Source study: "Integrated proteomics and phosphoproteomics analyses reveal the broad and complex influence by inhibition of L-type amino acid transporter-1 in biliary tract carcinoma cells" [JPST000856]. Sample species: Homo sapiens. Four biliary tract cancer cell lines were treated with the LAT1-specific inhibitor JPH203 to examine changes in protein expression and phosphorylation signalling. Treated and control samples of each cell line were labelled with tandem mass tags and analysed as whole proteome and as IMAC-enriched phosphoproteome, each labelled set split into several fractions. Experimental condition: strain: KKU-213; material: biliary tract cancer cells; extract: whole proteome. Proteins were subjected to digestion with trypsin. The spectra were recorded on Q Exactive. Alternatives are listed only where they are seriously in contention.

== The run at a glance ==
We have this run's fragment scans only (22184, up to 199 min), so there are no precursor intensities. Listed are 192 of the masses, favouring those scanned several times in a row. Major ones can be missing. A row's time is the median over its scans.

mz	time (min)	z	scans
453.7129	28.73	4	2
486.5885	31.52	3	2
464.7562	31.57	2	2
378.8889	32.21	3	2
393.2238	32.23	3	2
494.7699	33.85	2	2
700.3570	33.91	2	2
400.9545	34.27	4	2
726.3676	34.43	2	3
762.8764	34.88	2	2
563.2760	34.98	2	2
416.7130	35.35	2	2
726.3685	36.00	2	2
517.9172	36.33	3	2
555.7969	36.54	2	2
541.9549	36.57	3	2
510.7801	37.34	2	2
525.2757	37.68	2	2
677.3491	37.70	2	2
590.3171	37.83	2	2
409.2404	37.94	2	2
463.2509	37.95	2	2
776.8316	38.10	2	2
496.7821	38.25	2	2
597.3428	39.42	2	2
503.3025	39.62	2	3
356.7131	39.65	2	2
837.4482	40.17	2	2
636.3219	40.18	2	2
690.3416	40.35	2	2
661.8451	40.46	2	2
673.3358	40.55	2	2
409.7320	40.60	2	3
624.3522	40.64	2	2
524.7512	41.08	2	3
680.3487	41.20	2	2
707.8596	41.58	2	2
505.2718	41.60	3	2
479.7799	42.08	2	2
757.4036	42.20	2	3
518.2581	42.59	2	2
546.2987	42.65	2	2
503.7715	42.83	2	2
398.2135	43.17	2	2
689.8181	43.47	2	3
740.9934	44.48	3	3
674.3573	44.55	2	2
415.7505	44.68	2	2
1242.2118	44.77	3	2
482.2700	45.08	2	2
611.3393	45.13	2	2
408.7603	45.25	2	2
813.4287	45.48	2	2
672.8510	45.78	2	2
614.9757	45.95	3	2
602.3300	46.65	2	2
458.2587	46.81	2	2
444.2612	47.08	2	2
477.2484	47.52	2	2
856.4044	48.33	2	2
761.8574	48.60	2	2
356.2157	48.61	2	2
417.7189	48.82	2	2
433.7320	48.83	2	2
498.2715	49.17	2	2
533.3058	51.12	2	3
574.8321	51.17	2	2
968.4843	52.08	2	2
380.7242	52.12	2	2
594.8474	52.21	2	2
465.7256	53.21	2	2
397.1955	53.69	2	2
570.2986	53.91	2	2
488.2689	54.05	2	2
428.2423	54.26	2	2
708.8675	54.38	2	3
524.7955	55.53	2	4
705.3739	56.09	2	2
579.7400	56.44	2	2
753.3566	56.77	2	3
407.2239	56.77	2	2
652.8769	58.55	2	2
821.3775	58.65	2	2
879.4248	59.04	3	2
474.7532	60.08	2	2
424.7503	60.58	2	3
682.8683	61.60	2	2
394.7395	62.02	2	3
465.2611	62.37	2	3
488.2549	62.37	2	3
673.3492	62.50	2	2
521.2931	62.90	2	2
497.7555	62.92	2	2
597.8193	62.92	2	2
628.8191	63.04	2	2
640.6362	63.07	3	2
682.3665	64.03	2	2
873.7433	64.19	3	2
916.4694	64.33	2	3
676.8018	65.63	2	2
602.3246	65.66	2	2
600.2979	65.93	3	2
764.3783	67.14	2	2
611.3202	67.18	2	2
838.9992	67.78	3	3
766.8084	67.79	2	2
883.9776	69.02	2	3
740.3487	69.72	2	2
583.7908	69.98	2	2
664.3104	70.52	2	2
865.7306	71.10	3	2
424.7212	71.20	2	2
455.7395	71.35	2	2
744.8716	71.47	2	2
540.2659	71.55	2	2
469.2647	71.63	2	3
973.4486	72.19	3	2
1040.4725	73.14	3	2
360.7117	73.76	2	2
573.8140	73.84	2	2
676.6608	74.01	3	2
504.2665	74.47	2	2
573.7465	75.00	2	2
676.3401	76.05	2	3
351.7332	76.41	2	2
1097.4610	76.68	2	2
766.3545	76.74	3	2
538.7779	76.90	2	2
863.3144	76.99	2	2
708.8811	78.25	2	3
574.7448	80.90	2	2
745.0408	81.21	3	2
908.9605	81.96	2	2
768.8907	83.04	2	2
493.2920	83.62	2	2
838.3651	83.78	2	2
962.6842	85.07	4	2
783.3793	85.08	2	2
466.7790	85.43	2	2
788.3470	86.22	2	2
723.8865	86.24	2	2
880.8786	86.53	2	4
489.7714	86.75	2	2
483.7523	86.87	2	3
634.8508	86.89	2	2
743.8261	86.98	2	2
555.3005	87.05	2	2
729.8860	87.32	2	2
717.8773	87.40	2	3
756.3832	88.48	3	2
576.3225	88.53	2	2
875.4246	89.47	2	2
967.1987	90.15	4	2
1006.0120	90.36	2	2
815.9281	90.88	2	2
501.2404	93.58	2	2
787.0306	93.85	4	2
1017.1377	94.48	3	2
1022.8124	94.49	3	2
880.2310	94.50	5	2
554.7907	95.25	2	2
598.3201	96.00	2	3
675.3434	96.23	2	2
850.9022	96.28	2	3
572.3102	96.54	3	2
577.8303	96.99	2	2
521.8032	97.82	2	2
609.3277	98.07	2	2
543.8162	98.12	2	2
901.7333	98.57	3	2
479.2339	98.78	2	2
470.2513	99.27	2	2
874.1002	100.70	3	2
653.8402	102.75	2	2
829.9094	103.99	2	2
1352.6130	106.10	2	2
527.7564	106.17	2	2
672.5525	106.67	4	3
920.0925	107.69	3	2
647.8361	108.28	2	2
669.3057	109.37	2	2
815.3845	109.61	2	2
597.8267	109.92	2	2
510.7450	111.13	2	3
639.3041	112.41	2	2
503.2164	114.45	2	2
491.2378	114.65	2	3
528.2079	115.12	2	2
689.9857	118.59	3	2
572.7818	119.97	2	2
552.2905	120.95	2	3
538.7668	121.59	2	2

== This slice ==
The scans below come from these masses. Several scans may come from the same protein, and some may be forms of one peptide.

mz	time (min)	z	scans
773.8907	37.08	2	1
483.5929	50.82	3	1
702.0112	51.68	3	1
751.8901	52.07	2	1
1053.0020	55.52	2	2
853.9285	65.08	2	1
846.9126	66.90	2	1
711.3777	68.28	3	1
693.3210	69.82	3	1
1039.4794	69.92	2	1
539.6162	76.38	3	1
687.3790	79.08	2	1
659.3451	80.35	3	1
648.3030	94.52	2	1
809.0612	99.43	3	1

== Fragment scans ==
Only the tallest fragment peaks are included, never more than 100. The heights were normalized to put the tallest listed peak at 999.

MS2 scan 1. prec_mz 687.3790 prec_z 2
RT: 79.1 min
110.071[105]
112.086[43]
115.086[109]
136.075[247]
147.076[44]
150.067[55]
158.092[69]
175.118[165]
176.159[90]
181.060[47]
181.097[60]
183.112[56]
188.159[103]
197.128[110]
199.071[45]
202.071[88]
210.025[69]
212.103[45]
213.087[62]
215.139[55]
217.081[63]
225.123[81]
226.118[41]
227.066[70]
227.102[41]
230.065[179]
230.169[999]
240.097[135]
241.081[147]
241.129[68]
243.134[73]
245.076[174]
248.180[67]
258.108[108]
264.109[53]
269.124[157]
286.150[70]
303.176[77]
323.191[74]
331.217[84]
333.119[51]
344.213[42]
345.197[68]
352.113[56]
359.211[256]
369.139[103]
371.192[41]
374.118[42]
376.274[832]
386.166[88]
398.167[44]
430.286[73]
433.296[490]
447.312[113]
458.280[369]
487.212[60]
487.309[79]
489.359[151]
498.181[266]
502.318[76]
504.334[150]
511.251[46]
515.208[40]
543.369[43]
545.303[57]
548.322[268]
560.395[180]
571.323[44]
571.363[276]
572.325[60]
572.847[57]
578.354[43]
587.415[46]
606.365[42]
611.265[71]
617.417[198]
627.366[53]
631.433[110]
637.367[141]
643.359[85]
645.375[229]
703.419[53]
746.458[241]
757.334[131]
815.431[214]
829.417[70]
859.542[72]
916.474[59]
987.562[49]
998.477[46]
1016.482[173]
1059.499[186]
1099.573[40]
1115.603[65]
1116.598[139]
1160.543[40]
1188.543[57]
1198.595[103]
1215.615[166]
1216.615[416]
Leading candidate: EQQEIELQK[TMT6plex] - 98%
Peaks accounted for:
mz,ion
376.274,y1
504.334,y2
617.417,y3
746.458,y4
859.542,y5
258.108,b2
386.166,b3
515.208,b4
757.334,b6
998.477,b8
487.309,y2-17
240.097,b2-18
241.081,b2-17
369.139,b3-17
498.181,b4-17
611.265,b5-17
487.212,a4
371.192,QEI internal
230.169,cleaved tag

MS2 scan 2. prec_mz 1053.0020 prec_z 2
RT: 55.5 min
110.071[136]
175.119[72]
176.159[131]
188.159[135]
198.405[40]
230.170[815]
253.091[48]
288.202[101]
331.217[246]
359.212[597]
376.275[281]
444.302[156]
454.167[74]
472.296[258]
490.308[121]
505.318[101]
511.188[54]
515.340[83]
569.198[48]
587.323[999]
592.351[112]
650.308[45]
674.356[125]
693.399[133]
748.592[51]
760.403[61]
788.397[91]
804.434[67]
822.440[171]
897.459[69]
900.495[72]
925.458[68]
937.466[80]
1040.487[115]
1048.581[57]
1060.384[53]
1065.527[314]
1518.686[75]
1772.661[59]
Leading candidate: [TMT6plex]-ELN[Deamidated]SNHDGADETSEK[TMT6plex] - 99%
Peaks accounted for:
mz,ion
376.275,y1
505.318,y2
592.351,y3
693.399,y4
822.440,y5
937.466,y6
1065.527,y8
1518.686,y12
359.212,b1
472.296,b2
587.323,b3
674.356,b4
788.397,b5
925.458,b6
1040.487,b7
804.434,y5-18
650.308,y10-18^2
331.217,a1
444.302,a2
760.403,a5
897.459,a6
253.091,HD internal
454.167,N[Deamidated]SNH internal
110.071,immonium H
230.170,cleaved tag

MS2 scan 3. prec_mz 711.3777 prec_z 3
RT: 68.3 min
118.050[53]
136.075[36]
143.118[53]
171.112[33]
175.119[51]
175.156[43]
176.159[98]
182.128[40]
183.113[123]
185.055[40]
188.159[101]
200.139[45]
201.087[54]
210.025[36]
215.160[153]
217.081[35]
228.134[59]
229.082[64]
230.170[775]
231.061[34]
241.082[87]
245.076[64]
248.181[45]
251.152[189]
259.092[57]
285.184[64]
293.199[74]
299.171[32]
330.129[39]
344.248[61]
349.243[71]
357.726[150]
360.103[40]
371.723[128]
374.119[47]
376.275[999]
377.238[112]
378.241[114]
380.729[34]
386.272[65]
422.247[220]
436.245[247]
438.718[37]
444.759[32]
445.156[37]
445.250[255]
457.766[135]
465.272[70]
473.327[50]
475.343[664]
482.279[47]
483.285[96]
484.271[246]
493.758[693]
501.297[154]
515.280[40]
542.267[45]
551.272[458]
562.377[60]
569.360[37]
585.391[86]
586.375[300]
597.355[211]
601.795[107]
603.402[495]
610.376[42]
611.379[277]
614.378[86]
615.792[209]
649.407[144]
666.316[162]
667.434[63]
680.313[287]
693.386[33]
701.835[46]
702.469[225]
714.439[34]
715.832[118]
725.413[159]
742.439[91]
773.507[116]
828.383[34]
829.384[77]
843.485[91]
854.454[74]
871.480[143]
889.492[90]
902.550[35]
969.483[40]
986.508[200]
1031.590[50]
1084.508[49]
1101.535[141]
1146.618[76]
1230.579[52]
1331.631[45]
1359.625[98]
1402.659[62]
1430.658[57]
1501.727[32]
Leading candidate: [TMT6plex]-RDIQEN[Deamidated]DEEAVQVK[TMT6plex] - 99%
Peaks accounted for:
mz,ion
376.275,y1
475.343,y2
603.402,y3
702.469,y4
773.507,y5
902.550,y6
1031.590,y7
1146.618,y8
386.272,b1
501.297,b2
251.152,b2^2
614.378,b3
742.439,b4
371.723,b4^2
871.480,b5
436.245,b5^2
986.508,b6
493.758,b6^2
1101.535,b7
551.272,b7^2
1230.579,b8
615.792,b8^2
1359.625,b9
680.313,b9^2
1430.658,b10
715.832,b10^2
585.391,y3-18
586.375,y3-17
1501.727,y11-17
483.285,b2-18
484.271,b2-17
597.355,b3-17
725.413,b4-17
854.454,b5-17
969.483,b6-17
1084.508,b7-17
542.267,b7-18^2
843.485,a5
1331.631,a9
1402.659,a10
143.118,AV-28 internal
171.112,AV internal
200.139,VQ-28 internal
201.087,EA internal
217.081,EN[Deamidated]-28 internal
228.134,VQ internal
231.061,N[Deamidated]D internal
241.082,EE-18 internal
245.076,EN[Deamidated] internal
259.092,EE internal
299.171,AVQ internal
330.129,EEA internal
360.103,EN[Deamidated]D internal
374.119,DEE internal
445.156,DEEA internal
230.170,cleaved tag

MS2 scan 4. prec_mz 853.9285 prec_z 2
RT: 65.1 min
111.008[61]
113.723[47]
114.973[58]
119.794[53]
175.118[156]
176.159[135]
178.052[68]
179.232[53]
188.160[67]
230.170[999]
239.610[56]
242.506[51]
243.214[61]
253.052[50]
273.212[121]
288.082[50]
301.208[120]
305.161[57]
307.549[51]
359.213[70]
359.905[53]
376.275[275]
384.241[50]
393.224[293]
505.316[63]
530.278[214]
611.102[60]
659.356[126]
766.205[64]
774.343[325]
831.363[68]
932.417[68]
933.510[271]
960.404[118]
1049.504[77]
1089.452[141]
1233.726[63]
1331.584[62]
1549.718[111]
Leading candidate: [TMT6plex]-AGGDEDGEELEK[TMT6plex] - 99%
Peaks accounted for:
mz,ion
376.275,y1
505.316,y2
933.510,y6
301.208,b1
530.278,b4
774.343,b6
831.363,b7
960.404,b8
1089.452,b9
1331.584,b11
273.212,a1
932.417,a8
230.170,cleaved tag

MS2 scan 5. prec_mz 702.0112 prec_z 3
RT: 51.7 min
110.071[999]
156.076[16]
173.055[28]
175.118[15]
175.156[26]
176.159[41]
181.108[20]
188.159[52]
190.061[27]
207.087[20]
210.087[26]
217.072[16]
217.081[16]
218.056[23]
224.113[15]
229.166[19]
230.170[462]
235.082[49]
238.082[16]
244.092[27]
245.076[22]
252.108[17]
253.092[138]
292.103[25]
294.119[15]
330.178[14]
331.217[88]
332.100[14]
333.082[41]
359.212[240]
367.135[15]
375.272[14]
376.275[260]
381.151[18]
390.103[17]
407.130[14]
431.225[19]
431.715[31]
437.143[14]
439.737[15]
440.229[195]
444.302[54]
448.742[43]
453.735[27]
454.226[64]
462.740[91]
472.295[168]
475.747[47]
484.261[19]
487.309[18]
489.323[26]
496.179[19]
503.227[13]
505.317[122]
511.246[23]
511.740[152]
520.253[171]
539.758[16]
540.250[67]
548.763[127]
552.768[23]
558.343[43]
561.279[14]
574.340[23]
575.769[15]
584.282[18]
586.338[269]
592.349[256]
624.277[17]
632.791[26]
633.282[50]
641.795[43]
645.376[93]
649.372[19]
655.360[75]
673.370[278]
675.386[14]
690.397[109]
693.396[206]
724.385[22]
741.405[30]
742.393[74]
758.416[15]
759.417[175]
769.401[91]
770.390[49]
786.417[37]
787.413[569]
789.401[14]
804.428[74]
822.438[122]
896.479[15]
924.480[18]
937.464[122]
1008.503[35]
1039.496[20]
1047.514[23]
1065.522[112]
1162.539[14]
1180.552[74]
Compared with scan 2, this peptide measures about 0.98 Da lighter. Recurring here: that scan's b2, y1, y2, y3, y4, y5, y6 and y8. Shifted by that mass: that scan's b3 to 586.338, b4 to 673.370, b5 to 787.413, b6 to 924.480, b7 to 1039.496.
Leading candidate: [TMT6plex]-ELNSNHDGADETSEK[TMT6plex] - 99%
Peaks accounted for:
mz,ion
376.275,y1
505.317,y2
592.349,y3
693.396,y4
822.438,y5
937.464,y6
1008.503,y7
1065.522,y8
1180.552,y9
359.212,b1
472.295,b2
586.338,b3
673.370,b4
787.413,b5
924.480,b6
462.740,b6^2
1039.496,b7
520.253,b7^2
548.763,b8^2
584.282,b9^2
641.795,b10^2
487.309,y2-18
574.340,y3-18
675.386,y4-18
804.428,y5-18
1047.514,y8-18
1162.539,y9-18
655.360,b4-18
769.401,b5-18
770.390,b5-17
453.735,b6-18^2
454.226,b6-17^2
511.246,b7-18^2
511.740,b7-17^2
539.758,b8-18^2
540.250,b8-17^2
575.769,b9-17^2
632.791,b10-18^2
633.282,b10-17^2
331.217,a1
444.302,a2
558.343,a3
645.376,a4
759.417,a5
896.479,a6
173.055,DG internal
217.081,SE internal
224.113,NH-28 internal
244.092,DGA internal
245.076,DE internal
252.108,NH internal
253.092,HD internal
367.135,NHD internal
381.151,HDGA internal
110.071,immonium H
230.170,cleaved tag

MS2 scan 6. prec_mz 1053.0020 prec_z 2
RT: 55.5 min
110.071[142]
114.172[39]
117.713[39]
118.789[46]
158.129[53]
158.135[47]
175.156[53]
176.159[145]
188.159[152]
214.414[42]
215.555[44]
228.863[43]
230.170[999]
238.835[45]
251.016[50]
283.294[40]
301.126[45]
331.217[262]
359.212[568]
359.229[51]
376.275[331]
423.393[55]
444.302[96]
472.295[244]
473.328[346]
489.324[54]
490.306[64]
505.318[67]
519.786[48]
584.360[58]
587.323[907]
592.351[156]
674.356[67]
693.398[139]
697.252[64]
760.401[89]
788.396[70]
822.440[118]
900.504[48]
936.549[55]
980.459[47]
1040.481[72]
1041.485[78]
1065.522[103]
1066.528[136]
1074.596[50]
Same precursor as scan 2 and at about the same time. The peaks in common include that scan's b5, b7, y1, y2, y3, y4, y5 and y8.
Leading candidate: [TMT6plex]-ELN[Deamidated]SNHDGADETSEK[TMT6plex] - 99%
Peaks accounted for:
mz,ion
376.275,y1
505.318,y2
592.351,y3
693.398,y4
822.440,y5
1065.522,y8
359.212,b1
472.295,b2
587.323,b3
674.356,b4
788.396,b5
1040.481,b7
331.217,a1
444.302,a2
760.401,a5
110.071,immonium H
230.170,cleaved tag
1041.485,b7 iso1
1066.528,y8 iso1

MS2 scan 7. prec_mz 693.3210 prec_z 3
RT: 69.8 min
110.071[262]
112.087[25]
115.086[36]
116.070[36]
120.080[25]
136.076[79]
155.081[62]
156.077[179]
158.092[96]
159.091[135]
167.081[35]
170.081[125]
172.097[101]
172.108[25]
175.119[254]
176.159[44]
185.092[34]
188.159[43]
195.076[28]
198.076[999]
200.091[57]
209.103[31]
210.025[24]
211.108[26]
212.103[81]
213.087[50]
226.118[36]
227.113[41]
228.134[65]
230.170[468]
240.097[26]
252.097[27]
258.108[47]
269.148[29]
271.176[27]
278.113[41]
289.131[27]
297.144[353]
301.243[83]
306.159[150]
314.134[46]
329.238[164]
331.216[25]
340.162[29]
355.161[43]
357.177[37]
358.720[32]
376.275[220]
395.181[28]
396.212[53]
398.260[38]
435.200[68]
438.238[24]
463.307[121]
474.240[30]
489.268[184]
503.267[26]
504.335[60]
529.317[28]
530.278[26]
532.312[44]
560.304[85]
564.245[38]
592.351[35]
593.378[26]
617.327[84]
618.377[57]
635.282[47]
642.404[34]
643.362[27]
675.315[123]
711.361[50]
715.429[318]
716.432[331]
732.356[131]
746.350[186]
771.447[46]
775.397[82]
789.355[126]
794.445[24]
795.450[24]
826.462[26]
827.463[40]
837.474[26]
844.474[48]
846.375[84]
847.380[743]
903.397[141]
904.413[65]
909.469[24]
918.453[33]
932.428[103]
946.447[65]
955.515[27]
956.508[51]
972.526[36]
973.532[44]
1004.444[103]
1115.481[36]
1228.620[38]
Leading candidate: [TMT6plex]-VC[Carbamidomethyl]AGDDVQTGGPGAEEMR - 99%
Peaks accounted for:
mz,ion
175.119,y1
306.159,y2
435.200,y3
564.245,y4
635.282,y5
789.355,y7
395.181,y7^2
846.375,y8
903.397,y9
1004.444,y10
329.238,b1
489.268,b2
560.304,b3
617.327,b4
732.356,b5
847.380,b6
946.447,b7
158.092,y1-17
289.131,y2-17
1115.481,y11-17
301.243,a1
532.312,a3
918.453,a7
212.103,GGP internal
226.118,PGA internal
240.097,GAE-18 internal
258.108,GAE internal
355.161,PGAE internal
112.087,immonium R-17
230.170,cleaved tag

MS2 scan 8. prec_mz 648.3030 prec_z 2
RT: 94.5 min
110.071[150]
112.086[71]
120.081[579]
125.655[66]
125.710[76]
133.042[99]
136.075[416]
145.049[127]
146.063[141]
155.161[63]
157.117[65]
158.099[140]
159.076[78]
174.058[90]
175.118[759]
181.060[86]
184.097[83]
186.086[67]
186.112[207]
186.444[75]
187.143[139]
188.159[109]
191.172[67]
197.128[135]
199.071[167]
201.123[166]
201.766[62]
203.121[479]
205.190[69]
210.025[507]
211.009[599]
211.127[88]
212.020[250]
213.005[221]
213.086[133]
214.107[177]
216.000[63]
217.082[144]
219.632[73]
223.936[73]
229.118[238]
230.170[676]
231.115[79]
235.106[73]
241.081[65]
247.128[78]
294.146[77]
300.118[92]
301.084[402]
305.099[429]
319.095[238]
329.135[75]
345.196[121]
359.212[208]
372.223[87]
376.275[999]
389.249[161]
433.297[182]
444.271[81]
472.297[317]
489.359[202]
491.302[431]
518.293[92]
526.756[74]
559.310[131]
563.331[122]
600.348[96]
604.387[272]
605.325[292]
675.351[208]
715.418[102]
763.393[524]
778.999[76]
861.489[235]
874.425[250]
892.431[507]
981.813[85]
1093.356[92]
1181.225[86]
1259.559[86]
Leading candidate: [Acetyl]-MMVESASETIR - 98%
Peaks accounted for:
mz,ion
175.118,y1
389.249,y3
518.293,y4
605.325,y5
763.393,y7
892.431,y8
174.058,b1
305.099,b2
372.223,y3-17
874.425,y8-18
146.063,a1
112.086,immonium R-17

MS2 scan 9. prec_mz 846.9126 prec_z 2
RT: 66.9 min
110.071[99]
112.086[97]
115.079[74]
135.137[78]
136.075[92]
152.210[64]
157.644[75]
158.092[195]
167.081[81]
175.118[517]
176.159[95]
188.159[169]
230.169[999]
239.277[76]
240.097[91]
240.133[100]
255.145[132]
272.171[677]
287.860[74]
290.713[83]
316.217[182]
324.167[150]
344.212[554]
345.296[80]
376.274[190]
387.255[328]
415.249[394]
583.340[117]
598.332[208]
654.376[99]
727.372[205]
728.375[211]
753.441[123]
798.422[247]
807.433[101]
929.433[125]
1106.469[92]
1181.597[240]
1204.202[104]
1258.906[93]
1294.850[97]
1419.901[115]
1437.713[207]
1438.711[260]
Leading candidate: [TMT6plex]-NAPAAVDEGSIS[Phospho]PR - 90%; [TMT6plex]-NAPAAVDEGS[Phospho]ISPR - 5%
Peaks accounted for (first sequence):
mz,ion
175.118,y1
272.171,y2
344.212,b1
415.249,b2
583.340,b4
654.376,b5
753.441,b6
158.092,y1-17
255.145,y2-17
598.332,y6-98
727.372,y7-98
316.217,a1
387.255,a2
240.133,APA internal
112.086,immonium R-17
230.169,cleaved tag

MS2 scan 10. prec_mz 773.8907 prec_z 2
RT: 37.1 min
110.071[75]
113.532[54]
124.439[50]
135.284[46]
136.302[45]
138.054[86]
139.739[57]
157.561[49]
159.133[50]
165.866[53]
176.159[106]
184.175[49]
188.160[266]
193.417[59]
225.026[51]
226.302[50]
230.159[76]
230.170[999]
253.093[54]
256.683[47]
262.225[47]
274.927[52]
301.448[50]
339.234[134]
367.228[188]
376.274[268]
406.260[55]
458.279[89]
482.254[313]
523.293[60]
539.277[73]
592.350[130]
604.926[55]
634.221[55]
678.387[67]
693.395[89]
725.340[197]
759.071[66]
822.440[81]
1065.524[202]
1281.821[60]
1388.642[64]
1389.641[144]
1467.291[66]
Against scan 5, this peptide measures about 557.24 Da lighter. The peaks in common include that scan's y1, y3, y4, y5 and y8. Shifted by that mass: scan 5's b6 to 367.228 (b1 here), b7 to 482.254 (b2 here).
Leading candidate: [TMT6plex]-HDGADETSEK[TMT6plex] - 99%
Peaks accounted for:
mz,ion
376.274,y1
592.350,y3
693.395,y4
822.440,y5
1065.524,y8
367.228,b1
482.254,b2
539.277,b3
725.340,b5
339.234,a1
110.071,immonium H
230.170,cleaved tag

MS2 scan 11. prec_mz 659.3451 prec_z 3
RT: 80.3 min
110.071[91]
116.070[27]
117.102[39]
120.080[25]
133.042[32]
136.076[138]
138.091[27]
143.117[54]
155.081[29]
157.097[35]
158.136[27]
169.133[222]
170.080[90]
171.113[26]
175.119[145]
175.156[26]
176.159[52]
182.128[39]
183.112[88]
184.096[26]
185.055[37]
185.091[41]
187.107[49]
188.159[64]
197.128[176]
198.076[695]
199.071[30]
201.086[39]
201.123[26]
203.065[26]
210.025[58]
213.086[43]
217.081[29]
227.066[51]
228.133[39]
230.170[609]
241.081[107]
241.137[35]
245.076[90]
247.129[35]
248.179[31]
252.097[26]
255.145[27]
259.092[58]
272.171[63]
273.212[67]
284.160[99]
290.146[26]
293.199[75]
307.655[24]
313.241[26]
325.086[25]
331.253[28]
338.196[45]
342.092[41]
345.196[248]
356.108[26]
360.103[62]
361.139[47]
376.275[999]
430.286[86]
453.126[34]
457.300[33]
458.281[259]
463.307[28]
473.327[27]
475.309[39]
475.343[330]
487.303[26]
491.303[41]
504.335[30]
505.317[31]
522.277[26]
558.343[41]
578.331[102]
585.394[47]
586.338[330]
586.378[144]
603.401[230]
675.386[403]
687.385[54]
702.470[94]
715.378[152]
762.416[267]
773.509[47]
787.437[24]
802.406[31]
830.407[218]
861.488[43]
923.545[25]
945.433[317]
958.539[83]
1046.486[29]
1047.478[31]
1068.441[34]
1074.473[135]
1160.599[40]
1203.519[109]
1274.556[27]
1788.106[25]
Compared with scan 3, the neutral mass is about 156.10 Da lighter. Shared peaks include that scan's y1, y2, y3, y4 and y5. Shifted by that mass: that scan's b2 to 345.196 (b1 here), b3 to 458.281 (b2 here), b4 to 586.338 (b3 here), b5 to 715.378 (b4 here), b6 to 830.407 (b5 here).
Leading candidate: [TMT6plex]-DIQEN[Deamidated]DEEAVQVK[TMT6plex] - 99%
Peaks accounted for:
mz,ion
376.275,y1
475.343,y2
603.401,y3
702.470,y4
773.509,y5
345.196,b1
458.281,b2
586.338,b3
715.378,b4
830.407,b5
945.433,b6
1074.473,b7
1203.519,b8
1274.556,b9
585.394,y3-18
586.378,y3-17
430.286,a2
558.343,a3
687.385,a4
1046.486,a7
342.092,EN[Deamidated]D-18 internal
360.103,EN[Deamidated]D internal
230.170,cleaved tag

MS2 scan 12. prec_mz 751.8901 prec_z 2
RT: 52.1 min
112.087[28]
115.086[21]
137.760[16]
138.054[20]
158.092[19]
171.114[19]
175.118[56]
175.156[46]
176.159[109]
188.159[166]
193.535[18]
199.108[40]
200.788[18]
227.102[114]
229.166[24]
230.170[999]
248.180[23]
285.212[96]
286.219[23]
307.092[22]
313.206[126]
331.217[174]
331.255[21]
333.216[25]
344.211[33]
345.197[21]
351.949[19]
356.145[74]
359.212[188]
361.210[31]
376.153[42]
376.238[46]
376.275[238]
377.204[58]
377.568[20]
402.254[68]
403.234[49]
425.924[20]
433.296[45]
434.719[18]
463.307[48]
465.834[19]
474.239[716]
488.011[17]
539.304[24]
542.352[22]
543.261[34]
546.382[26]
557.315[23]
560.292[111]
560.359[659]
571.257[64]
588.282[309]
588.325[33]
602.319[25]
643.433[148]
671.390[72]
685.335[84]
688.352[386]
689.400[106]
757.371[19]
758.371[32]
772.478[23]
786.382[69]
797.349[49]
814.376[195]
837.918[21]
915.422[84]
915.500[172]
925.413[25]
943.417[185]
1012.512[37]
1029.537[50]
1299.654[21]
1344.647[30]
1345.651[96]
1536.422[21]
Leading candidate: [TMT6plex]-EDNPEEPSK[TMT6plex] - 99%
Peaks accounted for:
mz,ion
376.275,y1
463.307,y2
560.359,y3
689.400,y4
915.500,y6
1029.537,y7
359.212,b1
474.239,b2
588.282,b3
685.335,b4
814.376,b5
943.417,b6
542.352,y3-18
671.390,y4-18
1012.512,y7-17
571.257,b3-17
797.349,b5-17
925.413,b6-18
331.217,a1
560.292,a3
786.382,a5
915.422,a6
199.108,PE-28 internal
227.102,PE internal
356.145,PEE internal
230.170,cleaved tag

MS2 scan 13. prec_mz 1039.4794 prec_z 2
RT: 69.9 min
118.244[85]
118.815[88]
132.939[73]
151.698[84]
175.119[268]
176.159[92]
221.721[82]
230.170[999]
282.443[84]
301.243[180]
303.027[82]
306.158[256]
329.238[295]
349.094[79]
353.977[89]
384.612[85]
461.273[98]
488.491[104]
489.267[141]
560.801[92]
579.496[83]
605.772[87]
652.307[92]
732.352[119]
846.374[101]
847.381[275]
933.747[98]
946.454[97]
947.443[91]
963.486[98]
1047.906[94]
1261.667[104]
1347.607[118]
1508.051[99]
Same neutral mass as scan 7, in a different charge state and at about the same time. The peaks in common include that scan's b1, b2, b5, b6, b7, y1, y2 and y8.
Leading candidate: [TMT6plex]-VC[Carbamidomethyl]AGDDVQTGGPGAEEMR - 90%
Peaks accounted for:
mz,ion
175.119,y1
306.158,y2
846.374,y8
329.238,b1
489.267,b2
732.352,b5
847.381,b6
946.454,b7
301.243,a1
461.273,a2
230.170,cleaved tag

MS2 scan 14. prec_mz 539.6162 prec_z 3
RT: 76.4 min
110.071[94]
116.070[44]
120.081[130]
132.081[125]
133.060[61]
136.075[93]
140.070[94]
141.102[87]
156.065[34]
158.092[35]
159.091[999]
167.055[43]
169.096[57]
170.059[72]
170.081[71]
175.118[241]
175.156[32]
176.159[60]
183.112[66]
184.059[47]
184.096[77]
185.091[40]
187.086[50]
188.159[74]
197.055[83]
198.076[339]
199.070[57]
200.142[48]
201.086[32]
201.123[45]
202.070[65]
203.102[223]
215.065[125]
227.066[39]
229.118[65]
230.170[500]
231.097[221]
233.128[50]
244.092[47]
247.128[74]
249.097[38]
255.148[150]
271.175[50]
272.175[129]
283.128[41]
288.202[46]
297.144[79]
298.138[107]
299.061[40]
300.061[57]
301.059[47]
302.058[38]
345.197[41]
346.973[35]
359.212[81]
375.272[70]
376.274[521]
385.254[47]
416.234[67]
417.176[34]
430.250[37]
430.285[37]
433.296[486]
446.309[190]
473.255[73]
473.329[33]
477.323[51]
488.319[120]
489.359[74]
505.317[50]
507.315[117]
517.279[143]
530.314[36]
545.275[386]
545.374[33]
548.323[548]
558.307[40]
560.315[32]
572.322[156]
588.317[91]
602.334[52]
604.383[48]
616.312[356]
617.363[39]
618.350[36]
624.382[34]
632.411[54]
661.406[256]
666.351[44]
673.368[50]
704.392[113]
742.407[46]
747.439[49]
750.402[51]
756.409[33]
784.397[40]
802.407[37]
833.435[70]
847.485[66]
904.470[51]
Leading candidate: [TMT6plex]-EGEAPAESESLLR - 99%
Peaks accounted for:
mz,ion
175.118,y1
288.202,y2
488.319,y4
617.363,y5
704.392,y6
833.435,y7
904.470,y8
359.212,b1
416.234,b2
545.275,b3
616.312,b4
784.397,b6
158.092,y1-17
271.175,y2-17
517.279,a3
588.317,a4
756.409,a6
230.170,cleaved tag

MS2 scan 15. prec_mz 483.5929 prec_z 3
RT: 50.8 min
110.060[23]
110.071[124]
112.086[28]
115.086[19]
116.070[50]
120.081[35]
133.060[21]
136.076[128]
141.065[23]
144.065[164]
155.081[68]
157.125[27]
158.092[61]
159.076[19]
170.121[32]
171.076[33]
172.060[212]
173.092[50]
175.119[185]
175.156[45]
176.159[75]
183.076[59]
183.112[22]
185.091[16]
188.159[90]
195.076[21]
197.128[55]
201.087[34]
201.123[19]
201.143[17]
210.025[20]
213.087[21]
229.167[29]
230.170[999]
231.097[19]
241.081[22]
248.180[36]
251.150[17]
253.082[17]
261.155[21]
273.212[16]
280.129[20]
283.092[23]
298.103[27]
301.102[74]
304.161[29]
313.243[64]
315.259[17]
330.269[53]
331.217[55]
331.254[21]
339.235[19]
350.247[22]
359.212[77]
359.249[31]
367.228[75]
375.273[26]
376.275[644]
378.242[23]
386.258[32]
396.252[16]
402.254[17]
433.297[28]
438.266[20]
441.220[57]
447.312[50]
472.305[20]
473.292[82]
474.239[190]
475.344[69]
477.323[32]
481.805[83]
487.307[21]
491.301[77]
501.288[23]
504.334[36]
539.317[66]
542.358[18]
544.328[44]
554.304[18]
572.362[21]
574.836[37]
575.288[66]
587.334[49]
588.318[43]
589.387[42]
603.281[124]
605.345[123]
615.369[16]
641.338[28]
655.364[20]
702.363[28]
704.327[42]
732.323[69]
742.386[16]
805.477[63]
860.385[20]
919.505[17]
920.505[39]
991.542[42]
Leading candidate: [TMT6plex]-EDEEQNVK[TMT6plex] - 99%
Peaks accounted for:
mz,ion
376.275,y1
475.344,y2
589.387,y3
359.212,b1
474.239,b2
603.281,b3
732.323,b4
860.385,b5
359.249,y1-17
572.362,y3-17
331.217,a1
575.288,a3
704.327,a4
230.170,cleaved tag

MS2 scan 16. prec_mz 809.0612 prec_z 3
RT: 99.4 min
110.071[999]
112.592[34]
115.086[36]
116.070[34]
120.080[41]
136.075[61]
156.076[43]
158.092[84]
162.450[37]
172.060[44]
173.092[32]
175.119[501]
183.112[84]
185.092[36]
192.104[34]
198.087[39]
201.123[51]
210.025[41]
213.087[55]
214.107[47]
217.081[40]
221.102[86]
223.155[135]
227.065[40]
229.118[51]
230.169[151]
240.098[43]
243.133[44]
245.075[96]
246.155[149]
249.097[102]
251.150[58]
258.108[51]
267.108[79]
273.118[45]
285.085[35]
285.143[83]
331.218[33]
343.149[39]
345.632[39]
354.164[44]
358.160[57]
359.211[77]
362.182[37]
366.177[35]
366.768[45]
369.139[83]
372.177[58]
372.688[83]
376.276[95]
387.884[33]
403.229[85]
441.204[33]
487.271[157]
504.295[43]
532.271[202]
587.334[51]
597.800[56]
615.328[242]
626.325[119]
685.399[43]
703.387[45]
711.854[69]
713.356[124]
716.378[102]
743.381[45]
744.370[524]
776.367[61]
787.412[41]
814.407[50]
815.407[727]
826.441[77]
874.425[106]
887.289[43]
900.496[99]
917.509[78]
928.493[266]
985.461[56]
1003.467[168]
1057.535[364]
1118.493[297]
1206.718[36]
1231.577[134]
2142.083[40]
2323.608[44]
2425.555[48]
Leading candidate: [TMT6plex]-EQQEAIEHIDEVQN[Deamidated]EIDR - 80%; [TMT6plex]-EQQEAIEHIDEVQ[Deamidated]NEIDR - 15%
Peaks accounted for (first sequence):
mz,ion
175.119,y1
403.229,y3
532.271,y4
874.425,y7
1003.467,y8
1118.493,y9
1231.577,y10
359.211,b1
487.271,b2
615.328,b3
744.370,b4
815.407,b5
928.493,b6
1057.535,b7
597.800,b8^2
711.854,b10^2
158.092,y1-17
273.118,y2-17
985.461,y8-18
331.218,a1
587.334,a3
716.378,a4
787.412,a5
900.496,a6
201.123,ID-28 internal
217.081,DE-28 internal
223.155,HI-28 internal
227.065,DE-18 internal
229.118,ID internal
240.098,QE-18 internal
243.133,IE internal
245.075,DE internal
249.097,EH-18 internal
251.150,HI internal
258.108,QE internal
267.108,EH internal
358.160,IDE internal
366.177,HID internal
110.071,immonium H
230.169,cleaved tag

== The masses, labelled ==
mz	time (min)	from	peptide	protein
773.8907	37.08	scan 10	[TMT6plex]-HDGADETSEK[TMT6plex]	SET
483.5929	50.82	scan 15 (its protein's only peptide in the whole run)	[TMT6plex]-EDEEQNVK[TMT6plex]	CCDC93 (rests on one peptide)
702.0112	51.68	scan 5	[TMT6plex]-ELNSNHDGADETSEK[TMT6plex]	SET
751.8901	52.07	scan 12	[TMT6plex]-EDNPEEPSK[TMT6plex]	LCOR
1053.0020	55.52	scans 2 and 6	[TMT6plex]-ELN[Deamidated]SNHDGADETSEK[TMT6plex]	SET
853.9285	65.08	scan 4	[TMT6plex]-AGGDEDGEELEK[TMT6plex]	KIF16B
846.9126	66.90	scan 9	[TMT6plex]-NAPAAVDEGSIS[Phospho]PR (site uncertain)	ERCC5
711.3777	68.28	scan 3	[TMT6plex]-RDIQEN[Deamidated]DEEAVQVK[TMT6plex]	PSMD11
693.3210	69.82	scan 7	[TMT6plex]-VC[Carbamidomethyl]AGDDVQTGGPGAEEMR	ERCC5
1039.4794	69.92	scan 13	[TMT6plex]-VC[Carbamidomethyl]AGDDVQTGGPGAEEMR	ERCC5
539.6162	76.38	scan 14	[TMT6plex]-EGEAPAESESLLR	ERCC5
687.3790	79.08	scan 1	EQQEIELQK[TMT6plex]	KIF16B
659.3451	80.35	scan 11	[TMT6plex]-DIQEN[Deamidated]DEEAVQVK[TMT6plex]	PSMD11
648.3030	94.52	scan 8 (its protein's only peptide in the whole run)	[Acetyl]-MMVESASETIR	FOXP4 (rests on one peptide)
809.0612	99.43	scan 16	[TMT6plex]-EQQEAIEHIDEVQN[Deamidated]EIDR (site uncertain)	SET (or a close relative)

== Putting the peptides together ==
- Scans 1 and 4: 2 peptides of Kinesin-like protein KIF16B (KIF16B, Q96L93). These scans cover residues 686-694 and 809-820 of its 1317 residues.
- Scans 2, 5, 6, 10 and 16: 3 peptides of Isoform 2 of Protein SET (SET, Q01105-2). These scans cover residues 12-44 of its 277 residues. 1 of the peptides could also come from a close relative.
- Scans 3 and 11: 2 peptides of 26S proteasome non-ATPase regulatory subunit 11 (PSMD11, O00231). These scans cover residues 33-46 of its 422 residues.
- Scans 7, 9, 13 and 14: 3 peptides of DNA excision repair protein ERCC-5 (ERCC5, P28715). These scans cover residues 373-386, 403-420 and 690-702 of its 1186 residues.